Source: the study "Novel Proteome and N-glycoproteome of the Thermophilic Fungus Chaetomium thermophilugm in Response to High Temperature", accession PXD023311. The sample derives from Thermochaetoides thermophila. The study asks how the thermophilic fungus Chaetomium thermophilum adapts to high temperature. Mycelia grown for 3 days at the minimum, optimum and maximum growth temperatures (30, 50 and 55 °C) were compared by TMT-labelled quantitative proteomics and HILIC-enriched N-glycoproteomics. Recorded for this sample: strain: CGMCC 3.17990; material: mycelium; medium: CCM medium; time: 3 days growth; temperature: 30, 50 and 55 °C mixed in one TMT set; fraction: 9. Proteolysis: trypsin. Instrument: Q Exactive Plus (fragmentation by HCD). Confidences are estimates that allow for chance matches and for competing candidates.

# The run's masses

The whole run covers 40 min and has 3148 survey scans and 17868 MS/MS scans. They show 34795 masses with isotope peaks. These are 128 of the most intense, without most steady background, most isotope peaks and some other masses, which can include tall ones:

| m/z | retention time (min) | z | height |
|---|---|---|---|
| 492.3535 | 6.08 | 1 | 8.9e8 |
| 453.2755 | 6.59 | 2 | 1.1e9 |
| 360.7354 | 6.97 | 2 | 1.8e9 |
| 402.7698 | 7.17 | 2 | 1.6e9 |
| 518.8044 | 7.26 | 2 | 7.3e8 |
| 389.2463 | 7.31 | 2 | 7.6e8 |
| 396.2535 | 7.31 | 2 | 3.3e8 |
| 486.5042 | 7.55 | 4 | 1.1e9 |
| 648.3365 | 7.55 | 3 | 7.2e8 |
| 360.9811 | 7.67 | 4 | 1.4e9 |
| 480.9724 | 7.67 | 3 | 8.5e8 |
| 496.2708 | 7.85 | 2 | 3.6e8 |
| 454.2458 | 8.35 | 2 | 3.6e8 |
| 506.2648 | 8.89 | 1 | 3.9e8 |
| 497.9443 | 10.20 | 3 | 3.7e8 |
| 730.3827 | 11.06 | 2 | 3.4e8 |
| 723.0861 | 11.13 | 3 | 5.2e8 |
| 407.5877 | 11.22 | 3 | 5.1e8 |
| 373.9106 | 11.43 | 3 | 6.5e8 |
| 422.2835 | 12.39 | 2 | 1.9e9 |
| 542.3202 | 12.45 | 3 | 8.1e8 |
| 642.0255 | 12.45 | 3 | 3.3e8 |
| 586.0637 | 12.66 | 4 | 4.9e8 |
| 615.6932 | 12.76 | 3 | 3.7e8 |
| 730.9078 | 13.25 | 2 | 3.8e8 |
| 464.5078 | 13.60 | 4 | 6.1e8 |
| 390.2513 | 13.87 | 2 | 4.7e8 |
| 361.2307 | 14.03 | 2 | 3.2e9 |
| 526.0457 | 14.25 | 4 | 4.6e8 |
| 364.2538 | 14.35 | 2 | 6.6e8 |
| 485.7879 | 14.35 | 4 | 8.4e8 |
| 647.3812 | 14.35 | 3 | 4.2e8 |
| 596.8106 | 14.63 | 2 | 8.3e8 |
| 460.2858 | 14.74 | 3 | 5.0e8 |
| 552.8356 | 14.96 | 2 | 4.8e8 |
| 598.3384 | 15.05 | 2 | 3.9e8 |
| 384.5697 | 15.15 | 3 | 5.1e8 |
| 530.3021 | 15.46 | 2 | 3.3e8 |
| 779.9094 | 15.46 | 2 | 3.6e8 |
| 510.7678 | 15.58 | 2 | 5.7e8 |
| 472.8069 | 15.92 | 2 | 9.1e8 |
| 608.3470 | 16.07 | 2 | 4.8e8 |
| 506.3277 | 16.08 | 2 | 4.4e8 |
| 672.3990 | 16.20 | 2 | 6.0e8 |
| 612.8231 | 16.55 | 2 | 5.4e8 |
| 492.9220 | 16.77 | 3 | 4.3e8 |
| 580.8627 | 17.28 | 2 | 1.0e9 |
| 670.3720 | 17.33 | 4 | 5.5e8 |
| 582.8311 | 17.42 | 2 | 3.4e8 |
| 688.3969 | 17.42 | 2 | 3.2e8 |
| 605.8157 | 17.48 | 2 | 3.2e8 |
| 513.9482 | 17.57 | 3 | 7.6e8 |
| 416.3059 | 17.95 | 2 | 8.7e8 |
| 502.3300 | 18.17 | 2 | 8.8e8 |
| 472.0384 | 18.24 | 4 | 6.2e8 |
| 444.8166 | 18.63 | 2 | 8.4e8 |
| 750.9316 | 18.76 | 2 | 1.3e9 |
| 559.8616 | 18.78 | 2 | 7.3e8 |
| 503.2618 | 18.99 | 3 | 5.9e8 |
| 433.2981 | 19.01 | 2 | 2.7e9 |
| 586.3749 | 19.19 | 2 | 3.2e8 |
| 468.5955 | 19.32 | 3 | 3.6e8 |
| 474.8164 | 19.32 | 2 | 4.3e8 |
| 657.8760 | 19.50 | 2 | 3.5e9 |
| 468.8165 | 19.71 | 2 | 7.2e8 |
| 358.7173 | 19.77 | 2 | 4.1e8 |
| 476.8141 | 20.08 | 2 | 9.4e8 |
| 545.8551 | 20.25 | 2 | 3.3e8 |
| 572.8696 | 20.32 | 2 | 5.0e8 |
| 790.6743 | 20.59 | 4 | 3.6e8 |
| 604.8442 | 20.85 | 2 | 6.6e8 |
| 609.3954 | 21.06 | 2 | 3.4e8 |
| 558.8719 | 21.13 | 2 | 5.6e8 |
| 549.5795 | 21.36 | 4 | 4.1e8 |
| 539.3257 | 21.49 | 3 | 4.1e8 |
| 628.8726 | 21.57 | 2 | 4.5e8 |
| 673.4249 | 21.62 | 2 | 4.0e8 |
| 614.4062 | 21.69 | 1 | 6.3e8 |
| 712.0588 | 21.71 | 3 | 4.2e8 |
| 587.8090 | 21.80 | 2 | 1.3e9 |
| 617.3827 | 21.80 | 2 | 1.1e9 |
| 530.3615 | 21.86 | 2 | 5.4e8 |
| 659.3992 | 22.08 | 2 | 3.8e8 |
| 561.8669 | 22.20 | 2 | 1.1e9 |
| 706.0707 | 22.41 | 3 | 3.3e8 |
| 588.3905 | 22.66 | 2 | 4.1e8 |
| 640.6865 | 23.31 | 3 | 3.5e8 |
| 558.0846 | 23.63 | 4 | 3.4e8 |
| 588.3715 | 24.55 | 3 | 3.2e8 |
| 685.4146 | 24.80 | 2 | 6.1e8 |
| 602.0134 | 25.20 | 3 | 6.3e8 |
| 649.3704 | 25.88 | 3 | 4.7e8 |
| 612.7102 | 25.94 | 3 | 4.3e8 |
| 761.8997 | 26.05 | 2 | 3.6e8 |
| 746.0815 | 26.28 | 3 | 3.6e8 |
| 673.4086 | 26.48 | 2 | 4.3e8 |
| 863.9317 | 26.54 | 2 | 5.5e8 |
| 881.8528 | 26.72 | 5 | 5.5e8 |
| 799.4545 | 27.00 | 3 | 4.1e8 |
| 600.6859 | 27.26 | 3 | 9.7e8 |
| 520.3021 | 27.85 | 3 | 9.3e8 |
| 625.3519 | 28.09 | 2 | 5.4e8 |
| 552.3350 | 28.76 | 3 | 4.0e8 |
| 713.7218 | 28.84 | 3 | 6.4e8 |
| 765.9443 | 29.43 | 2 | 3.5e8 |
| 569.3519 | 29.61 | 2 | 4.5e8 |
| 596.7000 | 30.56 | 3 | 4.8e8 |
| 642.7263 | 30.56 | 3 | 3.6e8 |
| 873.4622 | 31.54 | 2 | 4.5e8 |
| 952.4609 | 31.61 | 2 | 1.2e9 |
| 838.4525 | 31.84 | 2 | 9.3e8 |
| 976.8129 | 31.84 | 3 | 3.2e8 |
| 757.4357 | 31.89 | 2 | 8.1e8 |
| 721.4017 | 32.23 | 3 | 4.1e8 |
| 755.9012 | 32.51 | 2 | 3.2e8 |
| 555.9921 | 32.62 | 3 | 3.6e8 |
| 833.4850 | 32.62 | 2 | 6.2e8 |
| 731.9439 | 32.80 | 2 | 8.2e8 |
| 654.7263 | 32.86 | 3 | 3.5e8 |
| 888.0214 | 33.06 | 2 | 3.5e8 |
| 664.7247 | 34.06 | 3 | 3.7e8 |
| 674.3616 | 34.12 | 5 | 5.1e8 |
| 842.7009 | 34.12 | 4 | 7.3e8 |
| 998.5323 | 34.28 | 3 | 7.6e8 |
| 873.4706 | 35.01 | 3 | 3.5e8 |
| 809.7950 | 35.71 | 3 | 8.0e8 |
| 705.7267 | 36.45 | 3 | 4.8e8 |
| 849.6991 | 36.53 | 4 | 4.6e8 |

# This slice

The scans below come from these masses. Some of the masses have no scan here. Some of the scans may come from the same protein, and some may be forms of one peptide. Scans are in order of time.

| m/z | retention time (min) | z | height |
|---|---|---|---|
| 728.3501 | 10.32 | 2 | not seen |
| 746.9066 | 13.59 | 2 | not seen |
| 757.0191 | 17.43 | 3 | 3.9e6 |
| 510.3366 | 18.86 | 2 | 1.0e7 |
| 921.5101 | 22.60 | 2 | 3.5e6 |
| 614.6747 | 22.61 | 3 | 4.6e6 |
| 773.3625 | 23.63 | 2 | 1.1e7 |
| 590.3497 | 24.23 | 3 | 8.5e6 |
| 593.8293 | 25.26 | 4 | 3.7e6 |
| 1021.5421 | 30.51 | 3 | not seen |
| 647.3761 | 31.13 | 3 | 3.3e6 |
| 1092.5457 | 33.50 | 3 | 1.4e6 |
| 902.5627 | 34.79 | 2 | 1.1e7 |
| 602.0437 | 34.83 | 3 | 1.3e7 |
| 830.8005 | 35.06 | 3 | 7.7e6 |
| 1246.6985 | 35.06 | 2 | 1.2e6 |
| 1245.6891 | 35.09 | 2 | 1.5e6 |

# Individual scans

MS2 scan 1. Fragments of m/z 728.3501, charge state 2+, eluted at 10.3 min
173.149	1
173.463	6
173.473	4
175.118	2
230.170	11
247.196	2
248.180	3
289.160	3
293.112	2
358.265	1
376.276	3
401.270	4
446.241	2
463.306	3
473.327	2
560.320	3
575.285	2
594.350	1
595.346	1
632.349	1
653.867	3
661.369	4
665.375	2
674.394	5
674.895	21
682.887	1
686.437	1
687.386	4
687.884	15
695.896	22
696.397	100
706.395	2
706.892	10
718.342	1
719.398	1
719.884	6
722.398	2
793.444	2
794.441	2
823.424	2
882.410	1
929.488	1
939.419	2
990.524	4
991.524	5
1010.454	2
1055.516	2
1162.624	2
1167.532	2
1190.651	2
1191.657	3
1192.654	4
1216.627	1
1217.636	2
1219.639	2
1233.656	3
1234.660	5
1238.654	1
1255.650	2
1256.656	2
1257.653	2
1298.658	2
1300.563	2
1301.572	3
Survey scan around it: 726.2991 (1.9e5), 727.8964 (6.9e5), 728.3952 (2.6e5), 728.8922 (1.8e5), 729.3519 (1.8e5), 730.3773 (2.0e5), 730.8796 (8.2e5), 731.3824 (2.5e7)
Matches:
* (+229.16)-TDEYGGSVENR [90%]
Fragment ions:
175.118,y1
230.170,tag ion
289.160,y2
446.241,b2
575.285,b3
718.342,y7
939.419,b7
1010.454,y9
1167.532,b9

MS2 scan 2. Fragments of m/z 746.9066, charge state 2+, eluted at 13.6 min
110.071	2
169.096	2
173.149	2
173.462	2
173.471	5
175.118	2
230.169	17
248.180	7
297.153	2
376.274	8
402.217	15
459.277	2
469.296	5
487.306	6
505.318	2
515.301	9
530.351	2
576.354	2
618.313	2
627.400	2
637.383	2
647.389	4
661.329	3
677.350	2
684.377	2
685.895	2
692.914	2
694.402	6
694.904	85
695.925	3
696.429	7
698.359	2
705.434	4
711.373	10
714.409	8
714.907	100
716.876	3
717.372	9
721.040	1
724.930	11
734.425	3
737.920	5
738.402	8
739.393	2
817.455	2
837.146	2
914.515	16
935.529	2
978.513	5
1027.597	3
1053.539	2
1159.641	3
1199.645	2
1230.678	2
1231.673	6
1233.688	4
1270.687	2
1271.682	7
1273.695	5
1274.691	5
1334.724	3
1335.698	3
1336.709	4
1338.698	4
Matches:
* (+229.16)-GDIPM(+15.99)SAAEK(+229.16) [90%]
Fragment ions:
230.169,tag ion
376.274,y1
402.217,b2
487.306,a3
505.318,y2
515.301,b3
576.354,y3
647.389,y4
714.907,precursor-CH4SO(2+)
734.425,y5
738.402,precursor-NH3(2+)
817.455,y6-CH4SO
914.515,y7-CH4SO
978.513,y7
1027.597,y8-CH4SO
1053.539,b9-CH4SO

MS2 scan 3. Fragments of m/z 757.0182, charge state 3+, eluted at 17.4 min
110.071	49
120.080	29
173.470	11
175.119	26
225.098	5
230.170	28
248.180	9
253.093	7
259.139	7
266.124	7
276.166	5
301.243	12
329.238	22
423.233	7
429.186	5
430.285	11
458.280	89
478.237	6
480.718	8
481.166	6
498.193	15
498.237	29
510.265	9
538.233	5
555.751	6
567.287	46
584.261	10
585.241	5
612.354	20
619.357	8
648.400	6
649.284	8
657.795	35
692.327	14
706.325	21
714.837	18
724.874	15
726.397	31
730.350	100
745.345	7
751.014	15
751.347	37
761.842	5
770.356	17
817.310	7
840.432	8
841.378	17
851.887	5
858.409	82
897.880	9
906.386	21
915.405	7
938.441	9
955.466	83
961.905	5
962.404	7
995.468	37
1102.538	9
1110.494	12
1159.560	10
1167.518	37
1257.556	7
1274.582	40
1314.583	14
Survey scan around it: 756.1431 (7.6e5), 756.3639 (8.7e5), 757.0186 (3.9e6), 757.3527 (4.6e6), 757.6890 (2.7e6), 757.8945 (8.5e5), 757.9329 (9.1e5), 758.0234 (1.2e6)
Matches:
* (+229.16)-VEPGNNDFGDHQYGSFTR [99%]
Fragment ions:
110.071,imm. H
120.080,imm. F
175.119,y1
225.098,int. DH-CO
230.170,tag ion
253.093,int. DH
259.139,y2-NH3
266.124,int. HQ
276.166,y2
301.243,a1
329.238,b1
423.233,y3
429.186,int. HQY
430.285,a2
458.280,b2
498.193,int. PGNND
498.237,y8(2+)
510.265,y4
555.751,y9(2+)
567.287,y5
584.261,y10(2+)
612.354,b4
649.284,y11-NH3(2+)
657.795,y11(2+)
706.325,b11(2+)
726.397,b5
730.350,y6
751.014,precursor-H2O(3+)
751.347,precursor-NH3(3+)
761.842,b12-NH3(2+)
770.356,b12(2+)
840.432,b6
841.378,y7-NH3
851.887,b13(2+)
858.409,y7
897.880,y16-NH3(2+)
906.386,y16(2+)
915.405,b15-NH3(2+)
938.441,b7-NH3
955.466,b7
961.905,y17-H2O(2+)
962.404,y17-NH3(2+)
995.468,y8
1102.538,b8
1110.494,y9
1159.560,b9
1167.518,y10
1257.556,b10-NH3
1274.582,b10
1314.583,y11

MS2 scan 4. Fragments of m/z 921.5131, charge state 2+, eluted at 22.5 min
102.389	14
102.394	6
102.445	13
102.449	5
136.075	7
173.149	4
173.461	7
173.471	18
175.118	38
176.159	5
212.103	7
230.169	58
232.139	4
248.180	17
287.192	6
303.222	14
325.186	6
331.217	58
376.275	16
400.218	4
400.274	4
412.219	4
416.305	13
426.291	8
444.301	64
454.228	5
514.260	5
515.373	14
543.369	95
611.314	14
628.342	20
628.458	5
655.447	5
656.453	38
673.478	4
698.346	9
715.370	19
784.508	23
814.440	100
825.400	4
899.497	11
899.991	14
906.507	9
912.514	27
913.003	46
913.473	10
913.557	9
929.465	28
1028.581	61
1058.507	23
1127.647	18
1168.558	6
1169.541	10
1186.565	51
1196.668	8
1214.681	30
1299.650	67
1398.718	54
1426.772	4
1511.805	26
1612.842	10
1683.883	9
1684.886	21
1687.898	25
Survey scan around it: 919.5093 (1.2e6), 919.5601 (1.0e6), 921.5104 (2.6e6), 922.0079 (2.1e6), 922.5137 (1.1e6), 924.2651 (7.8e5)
Matches:
* (+229.16)-TIVIQEDVSPNLER [99%]
Fragment ions:
175.118,y1
212.103,int. PN
230.169,tag ion
303.222,a1
325.186,int. PNL
331.217,b1
400.218,y3-NH3
412.219,int. SPNL
416.305,a2
426.291,b2-H2O
444.301,b2
454.228,int. PNLE
514.260,y4-NH3
515.373,a3
543.369,b3
611.314,y5-NH3
628.342,y5
628.458,a4
656.453,b4
698.346,y6-NH3
715.370,y6
784.508,b5
814.440,y7
913.003,precursor-NH3(2+)
913.557,b6
929.465,y8
1028.581,b7
1058.507,y9
1127.647,b8
1168.558,y10-H2O
1169.541,y10-NH3
1186.565,y10
1196.668,b9-H2O
1214.681,b9
1299.650,y11
1398.718,y12
1511.805,y13

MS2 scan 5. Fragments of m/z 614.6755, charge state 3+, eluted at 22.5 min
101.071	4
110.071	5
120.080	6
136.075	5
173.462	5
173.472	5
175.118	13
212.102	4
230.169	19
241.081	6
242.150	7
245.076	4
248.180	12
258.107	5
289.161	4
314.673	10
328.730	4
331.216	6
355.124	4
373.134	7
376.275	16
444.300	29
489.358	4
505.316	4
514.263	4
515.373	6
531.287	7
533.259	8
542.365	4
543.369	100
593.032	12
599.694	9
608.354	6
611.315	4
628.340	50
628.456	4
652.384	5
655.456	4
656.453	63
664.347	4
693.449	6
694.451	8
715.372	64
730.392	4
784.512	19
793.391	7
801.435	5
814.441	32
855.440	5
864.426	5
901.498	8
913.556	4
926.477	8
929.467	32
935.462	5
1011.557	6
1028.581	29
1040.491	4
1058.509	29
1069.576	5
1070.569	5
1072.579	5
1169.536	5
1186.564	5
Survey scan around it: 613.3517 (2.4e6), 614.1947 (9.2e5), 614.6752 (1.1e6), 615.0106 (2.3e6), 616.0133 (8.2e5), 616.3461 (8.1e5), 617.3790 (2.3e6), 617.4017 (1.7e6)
The same neutral mass as scan 4, in a different charge state and at about the same time. Recurring here: scan 4's b7, y1, y5, y6, y7, y8, y9 and y10.
Matches:
* (+229.16)-TIVIQEDVSPNLER [99%]
Fragment ions:
101.071,imm. Q
175.118,y1
212.102,int. PN
230.169,tag ion
242.150,int. IQ
245.076,int. ED
258.107,int. QE
314.673,y5(2+)
331.216,b1
355.124,int. QED-H2O
373.134,int. QED
444.300,b2
514.263,y4-NH3
515.373,a3
531.287,y4
543.369,b3
611.315,y5-NH3
628.340,y5
628.456,a4
656.453,b4
715.372,y6
784.512,b5
814.441,y7
913.556,b6
929.467,y8
1011.557,b7-NH3
1028.581,b7
1040.491,y9-H2O
1058.509,y9
1169.536,y10-NH3
1186.564,y10

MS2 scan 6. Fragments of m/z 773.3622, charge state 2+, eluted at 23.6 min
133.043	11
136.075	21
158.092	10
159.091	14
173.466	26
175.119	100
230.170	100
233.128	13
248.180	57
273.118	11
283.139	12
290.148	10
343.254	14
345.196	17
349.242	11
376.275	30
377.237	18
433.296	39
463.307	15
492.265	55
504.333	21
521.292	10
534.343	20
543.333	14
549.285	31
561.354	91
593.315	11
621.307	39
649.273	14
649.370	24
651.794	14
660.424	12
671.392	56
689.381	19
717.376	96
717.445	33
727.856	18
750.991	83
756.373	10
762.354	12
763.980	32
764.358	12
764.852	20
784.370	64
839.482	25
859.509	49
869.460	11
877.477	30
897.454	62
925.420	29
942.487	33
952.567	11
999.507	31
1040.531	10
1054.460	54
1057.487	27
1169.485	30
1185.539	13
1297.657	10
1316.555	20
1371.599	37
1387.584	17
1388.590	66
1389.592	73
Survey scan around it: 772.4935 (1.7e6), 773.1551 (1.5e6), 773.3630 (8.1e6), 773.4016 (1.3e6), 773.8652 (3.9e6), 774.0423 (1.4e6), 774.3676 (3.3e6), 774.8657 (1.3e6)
Matches:
* (+229.16)-FDEYLC(+57.02)QADR [99%]
Fragment ions:
133.043,imm. C(cam)
136.075,imm. Y
158.092,y1-NH3
175.119,y1
230.170,tag ion
273.118,y2-NH3
290.148,y2
349.242,a1
377.237,b1
492.265,b2
593.315,a3
621.307,b3
649.273,y5
756.373,a4
762.354,y6
764.358,precursor-H2O(2+)
764.852,precursor-NH3(2+)
784.370,b4
869.460,a5
897.454,b5
925.420,y7
1054.460,y8
1057.487,b6
1169.485,y9
1185.539,b7
1371.599,b9

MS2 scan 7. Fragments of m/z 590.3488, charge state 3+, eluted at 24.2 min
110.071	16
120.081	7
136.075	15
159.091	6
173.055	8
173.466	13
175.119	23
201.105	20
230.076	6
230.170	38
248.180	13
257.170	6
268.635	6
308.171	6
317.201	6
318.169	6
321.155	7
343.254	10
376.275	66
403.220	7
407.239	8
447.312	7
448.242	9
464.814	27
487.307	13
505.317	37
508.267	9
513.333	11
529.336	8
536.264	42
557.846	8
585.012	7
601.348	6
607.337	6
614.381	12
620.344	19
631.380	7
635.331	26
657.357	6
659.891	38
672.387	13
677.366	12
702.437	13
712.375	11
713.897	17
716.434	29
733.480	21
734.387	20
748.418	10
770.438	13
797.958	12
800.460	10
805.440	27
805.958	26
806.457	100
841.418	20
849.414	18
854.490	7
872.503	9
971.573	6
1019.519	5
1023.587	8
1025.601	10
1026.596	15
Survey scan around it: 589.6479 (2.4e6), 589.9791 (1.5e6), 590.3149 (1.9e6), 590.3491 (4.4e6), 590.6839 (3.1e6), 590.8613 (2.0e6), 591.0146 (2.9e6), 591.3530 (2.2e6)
Matches:
* (+229.16)-IIK(+229.16)DEGFGLYR [99%]
Fragment ions:
120.081,imm. F
136.075,imm. Y
175.119,y1
230.170,tag ion
321.155,y2-NH3
343.254,b1
464.814,b4(2+)
529.336,b5(2+)
557.846,b6(2+)
631.380,b7(2+)
657.357,y9(2+)
659.891,b8(2+)
712.375,y6
713.897,y10(2+)
716.434,b9(2+)
797.958,b10(2+)
841.418,y7

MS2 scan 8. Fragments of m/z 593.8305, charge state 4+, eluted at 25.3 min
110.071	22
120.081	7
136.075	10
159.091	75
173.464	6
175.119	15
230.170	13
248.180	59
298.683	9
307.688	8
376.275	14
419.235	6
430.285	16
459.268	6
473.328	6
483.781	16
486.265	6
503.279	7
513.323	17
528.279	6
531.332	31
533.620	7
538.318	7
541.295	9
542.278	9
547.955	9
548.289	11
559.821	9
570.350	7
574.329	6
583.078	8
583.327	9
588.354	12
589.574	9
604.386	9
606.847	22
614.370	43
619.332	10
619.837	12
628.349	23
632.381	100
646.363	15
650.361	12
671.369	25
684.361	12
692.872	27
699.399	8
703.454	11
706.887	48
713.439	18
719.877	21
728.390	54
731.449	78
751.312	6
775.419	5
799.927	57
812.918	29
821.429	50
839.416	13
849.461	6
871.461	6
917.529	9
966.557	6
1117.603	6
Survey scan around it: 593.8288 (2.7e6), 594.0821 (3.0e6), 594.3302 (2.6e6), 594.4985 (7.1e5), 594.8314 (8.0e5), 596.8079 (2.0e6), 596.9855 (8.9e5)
Matches: unidentified

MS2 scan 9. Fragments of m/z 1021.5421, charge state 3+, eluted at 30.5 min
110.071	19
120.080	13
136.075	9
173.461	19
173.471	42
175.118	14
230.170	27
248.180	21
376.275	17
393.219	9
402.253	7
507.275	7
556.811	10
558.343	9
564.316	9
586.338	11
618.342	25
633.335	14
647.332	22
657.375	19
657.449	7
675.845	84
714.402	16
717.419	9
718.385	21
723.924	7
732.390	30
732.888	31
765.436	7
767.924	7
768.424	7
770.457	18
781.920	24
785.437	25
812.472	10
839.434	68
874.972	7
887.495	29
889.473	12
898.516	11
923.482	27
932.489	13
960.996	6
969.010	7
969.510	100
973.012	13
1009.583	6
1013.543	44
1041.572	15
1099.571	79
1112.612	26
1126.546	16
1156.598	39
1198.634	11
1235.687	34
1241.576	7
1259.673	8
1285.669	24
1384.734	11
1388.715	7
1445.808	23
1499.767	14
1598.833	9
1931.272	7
Matches:
* (+229.16)-ENIALGVDDHGLVDVSVPDSQIEAALR at M+1 [99%]
Fragment ions:
110.071,imm. H
175.118,y1
230.170,tag ion
558.343,a3
586.338,b3
647.332,b10(2+)
657.375,b4
675.845,b11(2+)
732.390,b12(2+)
732.888,b12(2+) isotope
770.457,b5
781.920,b13(2+)
839.434,b14(2+)
887.495,y8
923.482,b16-H2O(2+)
932.489,b16(2+)
973.012,b17-H2O(2+)
1041.572,b8
1099.571,y10
1156.598,b9
1198.634,y11
1285.669,y12
1384.734,y13
1499.767,y14
1598.833,y15

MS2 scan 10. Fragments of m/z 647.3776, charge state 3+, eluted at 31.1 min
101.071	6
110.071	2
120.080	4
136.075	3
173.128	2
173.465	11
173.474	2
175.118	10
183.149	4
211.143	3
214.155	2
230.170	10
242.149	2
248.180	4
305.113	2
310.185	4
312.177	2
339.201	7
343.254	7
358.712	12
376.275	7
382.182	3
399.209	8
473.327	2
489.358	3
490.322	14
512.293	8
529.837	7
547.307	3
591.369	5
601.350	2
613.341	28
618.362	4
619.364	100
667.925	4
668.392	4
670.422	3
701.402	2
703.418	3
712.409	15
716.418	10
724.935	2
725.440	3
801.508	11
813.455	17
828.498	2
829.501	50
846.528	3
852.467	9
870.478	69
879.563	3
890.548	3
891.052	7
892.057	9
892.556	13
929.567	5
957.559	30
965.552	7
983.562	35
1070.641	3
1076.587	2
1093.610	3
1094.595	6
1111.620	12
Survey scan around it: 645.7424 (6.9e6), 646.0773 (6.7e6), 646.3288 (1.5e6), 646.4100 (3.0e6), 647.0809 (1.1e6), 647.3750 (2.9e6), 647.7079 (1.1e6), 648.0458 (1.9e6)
Matches:
* (+229.16)-LFEPLQLGTVTLSHR [99%]
Fragment ions:
101.071,imm. Q
110.071,imm. H
120.080,imm. F
175.118,y1
183.149,int. PL-CO
211.143,int. PL
214.155,int. LQ-CO
230.170,tag ion
242.149,int. LQ
312.177,y2
339.201,int. PLQ
343.254,b1
382.182,y3-NH3
399.209,y3
490.322,b2
512.293,y4
547.307,y10-H2O(2+)
591.369,a3
601.350,b3-H2O
613.341,y5
619.364,b3
712.409,y6
716.418,b4
801.508,a5
813.455,y7
829.501,b5
852.467,y8-H2O
870.478,y8
929.567,a6
957.559,b6
965.552,y9-H2O
983.562,y9
1070.641,b7
1093.610,y10-H2O
1094.595,y10-NH3
1111.620,y10

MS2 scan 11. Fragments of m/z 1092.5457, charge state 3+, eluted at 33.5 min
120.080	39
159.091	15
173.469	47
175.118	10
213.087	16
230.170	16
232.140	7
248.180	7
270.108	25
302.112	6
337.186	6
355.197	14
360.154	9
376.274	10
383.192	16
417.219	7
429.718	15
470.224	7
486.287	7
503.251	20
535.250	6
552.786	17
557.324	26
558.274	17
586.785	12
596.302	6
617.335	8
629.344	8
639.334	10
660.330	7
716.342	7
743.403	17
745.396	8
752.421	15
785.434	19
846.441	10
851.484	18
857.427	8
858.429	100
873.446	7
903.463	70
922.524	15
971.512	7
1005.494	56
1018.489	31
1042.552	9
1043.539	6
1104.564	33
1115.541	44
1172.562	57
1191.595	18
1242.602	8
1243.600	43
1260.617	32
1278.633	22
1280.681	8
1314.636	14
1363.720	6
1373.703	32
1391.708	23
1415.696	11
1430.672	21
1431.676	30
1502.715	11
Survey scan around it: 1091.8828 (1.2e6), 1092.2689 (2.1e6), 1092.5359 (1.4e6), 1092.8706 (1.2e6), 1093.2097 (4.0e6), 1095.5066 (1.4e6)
Matches:
* (+229.16)-AANAWDFVSSLPDGLSTAAGPN(+0.98)GTQLSGGQR [99%]
Fragment ions:
120.080,imm. F
159.091,imm. W
175.118,y1
213.087,int. PD
230.170,tag ion
270.108,int. PDG
302.112,int. WD
383.192,int. LPDG
417.219,y4
470.224,int. PDGLS
486.287,b3
557.324,b4
558.274,y11(2+)
586.785,y12(2+)
617.335,y6
743.403,b5
745.396,y7
846.441,y8
858.429,b6
903.463,y9
1005.494,b7
1018.489,y10
1104.564,b8
1115.541,y11
1172.562,y12
1191.595,b9
1243.600,y13
1260.617,b10-H2O
1278.633,b10
1314.636,y14
1363.720,a11
1373.703,b11-H2O
1391.708,b11
1415.696,y15
1502.715,y16

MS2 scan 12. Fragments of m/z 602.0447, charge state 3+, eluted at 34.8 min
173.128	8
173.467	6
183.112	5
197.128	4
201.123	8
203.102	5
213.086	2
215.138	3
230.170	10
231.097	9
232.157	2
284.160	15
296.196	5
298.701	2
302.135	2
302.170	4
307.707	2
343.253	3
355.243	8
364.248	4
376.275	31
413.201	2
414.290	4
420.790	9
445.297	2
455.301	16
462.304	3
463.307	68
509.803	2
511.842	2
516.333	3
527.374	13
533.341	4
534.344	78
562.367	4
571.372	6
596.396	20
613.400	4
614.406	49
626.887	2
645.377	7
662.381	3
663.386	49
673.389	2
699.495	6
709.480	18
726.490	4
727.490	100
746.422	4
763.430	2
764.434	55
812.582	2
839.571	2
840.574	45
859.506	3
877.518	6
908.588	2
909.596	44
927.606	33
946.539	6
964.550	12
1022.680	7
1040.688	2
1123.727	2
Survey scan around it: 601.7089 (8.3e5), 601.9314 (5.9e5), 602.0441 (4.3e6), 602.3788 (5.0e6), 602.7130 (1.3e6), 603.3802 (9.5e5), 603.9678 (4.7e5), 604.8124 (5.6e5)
Matches:
* (+229.16)-LALSLISLTEASK(+229.16) [99%]
Fragment ions:
173.128,int. LS-CO
183.112,int. LS-H2O
197.128,int. LT-H2O
201.123,int. LS
203.102,int. TE-CO
213.086,int. TE-H2O
215.138,int. LT
230.170,tag ion
231.097,int. TE
232.157,y2(2+)
284.160,int. SLT-H2O
302.135,int. TEA
302.170,int. SLT
343.253,b1
376.275,y1
414.290,b2
445.297,y2-H2O
463.307,y2
516.333,y3-H2O
527.374,b3
534.344,y3
596.396,b4-H2O
614.406,b4
645.377,y4-H2O
663.386,y4
699.495,a5
709.480,b5-H2O
727.490,b5
746.422,y5-H2O
764.434,y5
812.582,a6
840.574,b6
859.506,y6-H2O
877.518,y6
909.596,b7-H2O
927.606,b7
946.539,y7-H2O
964.550,y7
1022.680,b8-H2O
1040.688,b8
1123.727,b9-H2O

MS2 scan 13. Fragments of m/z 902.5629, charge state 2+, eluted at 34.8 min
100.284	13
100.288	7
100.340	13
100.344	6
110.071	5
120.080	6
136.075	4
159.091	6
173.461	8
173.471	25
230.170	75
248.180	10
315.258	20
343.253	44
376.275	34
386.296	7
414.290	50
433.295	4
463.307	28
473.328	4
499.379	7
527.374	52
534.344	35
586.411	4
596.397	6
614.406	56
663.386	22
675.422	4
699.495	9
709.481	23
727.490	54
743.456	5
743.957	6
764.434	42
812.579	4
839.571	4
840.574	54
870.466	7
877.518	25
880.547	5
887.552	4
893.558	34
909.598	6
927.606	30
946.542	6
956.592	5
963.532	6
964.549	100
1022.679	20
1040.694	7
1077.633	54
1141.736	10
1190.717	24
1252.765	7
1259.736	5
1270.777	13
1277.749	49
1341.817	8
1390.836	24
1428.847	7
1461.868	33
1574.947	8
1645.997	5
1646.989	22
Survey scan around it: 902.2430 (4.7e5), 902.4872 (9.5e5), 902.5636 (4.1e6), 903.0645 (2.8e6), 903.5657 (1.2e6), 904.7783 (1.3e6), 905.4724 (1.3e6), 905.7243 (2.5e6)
The same neutral mass as scan 12, in a different charge state and at about the same time. The peaks in common include scan 12's b8, y1, y2, y3, y4, y5, y6 and y7.
Matches:
* (+229.16)-LALSLISLTEASK(+229.16) [99%]
Fragment ions:
230.170,tag ion
315.258,a1
343.253,b1
376.275,y1
386.296,a2
414.290,b2
463.307,y2
499.379,a3
527.374,b3
534.344,y3
586.411,a4
596.397,b4-H2O
614.406,b4
663.386,y4
699.495,a5
709.481,b5-H2O
727.490,b5
764.434,y5
812.579,a6
840.574,b6
877.518,y6
893.558,precursor-H2O(2+)
909.598,b7-H2O
927.606,b7
946.542,y7-H2O
964.549,y7
1022.679,b8-H2O
1040.694,b8
1077.633,y8
1141.736,b9
1190.717,y9
1252.765,b10-H2O
1259.736,y10-H2O
1270.777,b10
1277.749,y10
1341.817,b11
1390.836,y11
1428.847,b12
1461.868,y12

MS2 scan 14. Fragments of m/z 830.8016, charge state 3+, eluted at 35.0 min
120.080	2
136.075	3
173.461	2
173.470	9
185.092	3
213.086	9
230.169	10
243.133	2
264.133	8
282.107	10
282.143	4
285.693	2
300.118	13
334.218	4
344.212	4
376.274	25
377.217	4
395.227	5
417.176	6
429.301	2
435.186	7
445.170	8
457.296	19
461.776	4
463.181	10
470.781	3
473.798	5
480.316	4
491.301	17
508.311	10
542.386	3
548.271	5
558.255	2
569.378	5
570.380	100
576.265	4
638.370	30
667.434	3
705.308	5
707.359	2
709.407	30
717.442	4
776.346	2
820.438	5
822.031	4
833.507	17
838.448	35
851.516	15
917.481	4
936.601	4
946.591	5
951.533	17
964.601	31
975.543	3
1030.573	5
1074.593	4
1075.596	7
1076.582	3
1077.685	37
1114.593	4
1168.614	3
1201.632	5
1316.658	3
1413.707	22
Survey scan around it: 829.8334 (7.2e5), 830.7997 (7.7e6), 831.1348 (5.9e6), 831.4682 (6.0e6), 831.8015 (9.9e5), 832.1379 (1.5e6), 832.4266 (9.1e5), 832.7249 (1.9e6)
Matches:
* (+229.16)-NLLPPSLIPDSYIEAFDK(+229.16) [99%]
Fragment ions:
120.080,imm. F
136.075,imm. Y
185.092,int. PS
213.086,int. PD
230.169,tag ion
243.133,int. IE
264.133,int. PPS-H2O
282.107,int. PDS-H2O
282.143,int. PPS
300.118,int. PDS
344.212,b1
376.274,y1
395.227,int. LPPS
429.301,a2
457.296,b2
463.181,int. PDSY
491.301,y2
508.311,int. PPSLI
542.386,a3
570.380,b3
576.265,int. PDSYI
638.370,y3
667.434,b4
705.308,int. PDSYIE
707.359,y10(2+)
709.407,y4
820.438,y12(2+)
833.507,b6-H2O
838.448,y5
851.516,b6
936.601,a7
946.591,b7-H2O
951.533,y6
964.601,b7
1077.685,b8
1114.593,y7
1201.632,y8
1316.658,y9
1413.707,y10

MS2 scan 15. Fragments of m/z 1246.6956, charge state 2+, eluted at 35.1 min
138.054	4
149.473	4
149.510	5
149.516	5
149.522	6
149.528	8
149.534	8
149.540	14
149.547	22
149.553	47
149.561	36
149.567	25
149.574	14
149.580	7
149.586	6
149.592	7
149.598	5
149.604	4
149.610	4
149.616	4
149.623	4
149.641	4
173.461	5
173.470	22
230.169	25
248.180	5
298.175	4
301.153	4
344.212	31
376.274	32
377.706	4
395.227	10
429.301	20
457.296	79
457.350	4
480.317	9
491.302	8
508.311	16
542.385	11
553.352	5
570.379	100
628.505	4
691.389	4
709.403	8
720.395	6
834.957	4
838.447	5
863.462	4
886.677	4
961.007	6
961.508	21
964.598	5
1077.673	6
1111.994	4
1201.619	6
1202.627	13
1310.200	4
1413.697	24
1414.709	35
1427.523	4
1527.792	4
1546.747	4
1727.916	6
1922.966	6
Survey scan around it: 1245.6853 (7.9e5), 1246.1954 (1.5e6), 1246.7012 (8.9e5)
Matches:
* (+229.16)-NLLPPSLIPDSYIEAFDK(+229.16) at M+2 [99%]
Fragment ions:
230.169,tag ion
298.175,int. PSL
344.212,b1
376.274,y1
395.227,int. LPPS
429.301,a2
457.296,b2
491.302,y2
508.311,int. PPSLI
542.385,a3
553.352,b3-NH3
570.379,b3
691.389,y4-H2O
709.403,y4
838.447,y5
961.007,y15(2+)
961.508,y15(2+) isotope
964.598,b7
1077.673,b8
1201.619,y8
1202.627,y8 isotope
1413.697,y10
1414.709,y10 isotope

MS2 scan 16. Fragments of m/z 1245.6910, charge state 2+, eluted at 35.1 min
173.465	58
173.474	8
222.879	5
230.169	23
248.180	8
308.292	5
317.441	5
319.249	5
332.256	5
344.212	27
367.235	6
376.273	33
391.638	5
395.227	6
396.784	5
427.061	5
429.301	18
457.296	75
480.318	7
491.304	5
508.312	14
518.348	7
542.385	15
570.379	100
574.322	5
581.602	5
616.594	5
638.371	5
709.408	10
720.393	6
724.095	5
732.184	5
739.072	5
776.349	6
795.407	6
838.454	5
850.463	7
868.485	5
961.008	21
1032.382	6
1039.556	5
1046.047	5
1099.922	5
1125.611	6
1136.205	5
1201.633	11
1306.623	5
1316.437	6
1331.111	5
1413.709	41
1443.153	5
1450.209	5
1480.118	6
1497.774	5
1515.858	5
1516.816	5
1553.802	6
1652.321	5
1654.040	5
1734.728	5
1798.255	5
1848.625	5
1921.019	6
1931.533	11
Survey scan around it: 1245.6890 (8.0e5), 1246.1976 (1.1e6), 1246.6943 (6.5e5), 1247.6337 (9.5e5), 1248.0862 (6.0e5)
The same neutral mass as scan 14, in a different charge state and at about the same time. Recurring here: scan 14's b3, y1, y2, y3, y4, y5, y8 and y10.
Matches:
* (+229.16)-NLLPPSLIPDSYIEAFDK(+229.16) [99%]
Fragment ions:
230.169,tag ion
344.212,b1
376.273,y1
395.227,int. LPPS
429.301,a2
457.296,b2
491.304,y2
508.312,int. PPSLI
542.385,a3
570.379,b3
638.371,y3
709.408,y4
838.454,y5
961.008,y15(2+)
1201.633,y8
1413.709,y10
1921.019,y15

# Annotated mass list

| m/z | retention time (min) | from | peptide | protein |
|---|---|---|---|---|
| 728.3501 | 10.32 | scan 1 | (+229.16)-TDEYGGSVENR | NADH:flavin oxidoreductase/NADH oxidase N-terminal domain-containing protein (G0S7C6) |
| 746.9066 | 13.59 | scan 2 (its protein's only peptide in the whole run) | (+229.16)-GDIPM(+15.99)SAAEK(+229.16) | AP-1 complex subunit mu-1-like protein (G0SD31) (rests on one peptide) |
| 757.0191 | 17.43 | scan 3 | (+229.16)-VEPGNNDFGDHQYGSFTR | CCR4-Not complex 3'-5'-exoribonuclease subunit Ccr4 (G0SH31) |
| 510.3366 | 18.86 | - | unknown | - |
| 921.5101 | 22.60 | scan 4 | (+229.16)-TIVIQEDVSPNLER | CCR4-Not complex 3'-5'-exoribonuclease subunit Ccr4 (G0SH31) |
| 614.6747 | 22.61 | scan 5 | (+229.16)-TIVIQEDVSPNLER | CCR4-Not complex 3'-5'-exoribonuclease subunit Ccr4 (G0SH31) |
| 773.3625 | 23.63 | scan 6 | (+229.16)-FDEYLC(+57.02)QADR | Uncharacterized protein (G0SG01) |
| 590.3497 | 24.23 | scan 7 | (+229.16)-IIK(+229.16)DEGFGLYR | Mitochondrial carrier protein (G0RYM9) |
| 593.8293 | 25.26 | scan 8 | unknown | - |
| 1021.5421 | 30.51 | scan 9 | (+229.16)-ENIALGVDDHGLVDVSVPDSQIEAALR at M+1 | Uncharacterized protein (G0SG01) |
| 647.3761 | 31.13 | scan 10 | (+229.16)-LFEPLQLGTVTLSHR | NADH:flavin oxidoreductase/NADH oxidase N-terminal domain-containing protein (G0S7C6) |
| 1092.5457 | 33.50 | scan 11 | (+229.16)-AANAWDFVSSLPDGLSTAAGPN(+0.98)GTQLSGGQR | Uncharacterized protein (G0SG01) |
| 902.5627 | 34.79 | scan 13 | (+229.16)-LALSLISLTEASK(+229.16) | Sorting nexin MVP1 (G0SFU7) |
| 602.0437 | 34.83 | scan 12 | (+229.16)-LALSLISLTEASK(+229.16) | Sorting nexin MVP1 (G0SFU7) |
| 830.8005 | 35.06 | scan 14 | (+229.16)-NLLPPSLIPDSYIEAFDK(+229.16) | Sorting nexin MVP1 (G0SFU7) |
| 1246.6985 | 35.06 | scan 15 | (+229.16)-NLLPPSLIPDSYIEAFDK(+229.16) at M+2 | Sorting nexin MVP1 (G0SFU7) |
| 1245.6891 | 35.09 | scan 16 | (+229.16)-NLLPPSLIPDSYIEAFDK(+229.16) | Sorting nexin MVP1 (G0SFU7) |

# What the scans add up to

- Scans 1 and 10: 2 peptides of NADH:flavin oxidoreductase/NADH oxidase N-terminal domain-containing protein (CTHT_0036370, G0S7C6, Chaetomium thermophilum). These scans cover residues 9-23 and 193-203 of its 375 residues.
- Scans 3, 4 and 5: 2 peptides of CCR4-Not complex 3'-5'-exoribonuclease subunit Ccr4 (CTHT_0068500, G0SH31, Chaetomium thermophilum). These scans cover residues 418-431 and 686-703 of its 839 residues.
- Scans 6, 9 and 11: 3 peptides of Uncharacterized protein (CTHT_0072760, G0SG01, Chaetomium thermophilum). These scans cover residues 274-283 and 1114-1171 of its 1269 residues.
- Scans 12, 13, 14, 15 and 16: 2 peptides of Sorting nexin MVP1 (CTHT_0072190, G0SFU7, Chaetomium thermophilum). These scans cover residues 68-85 and 532-544 of its 723 residues.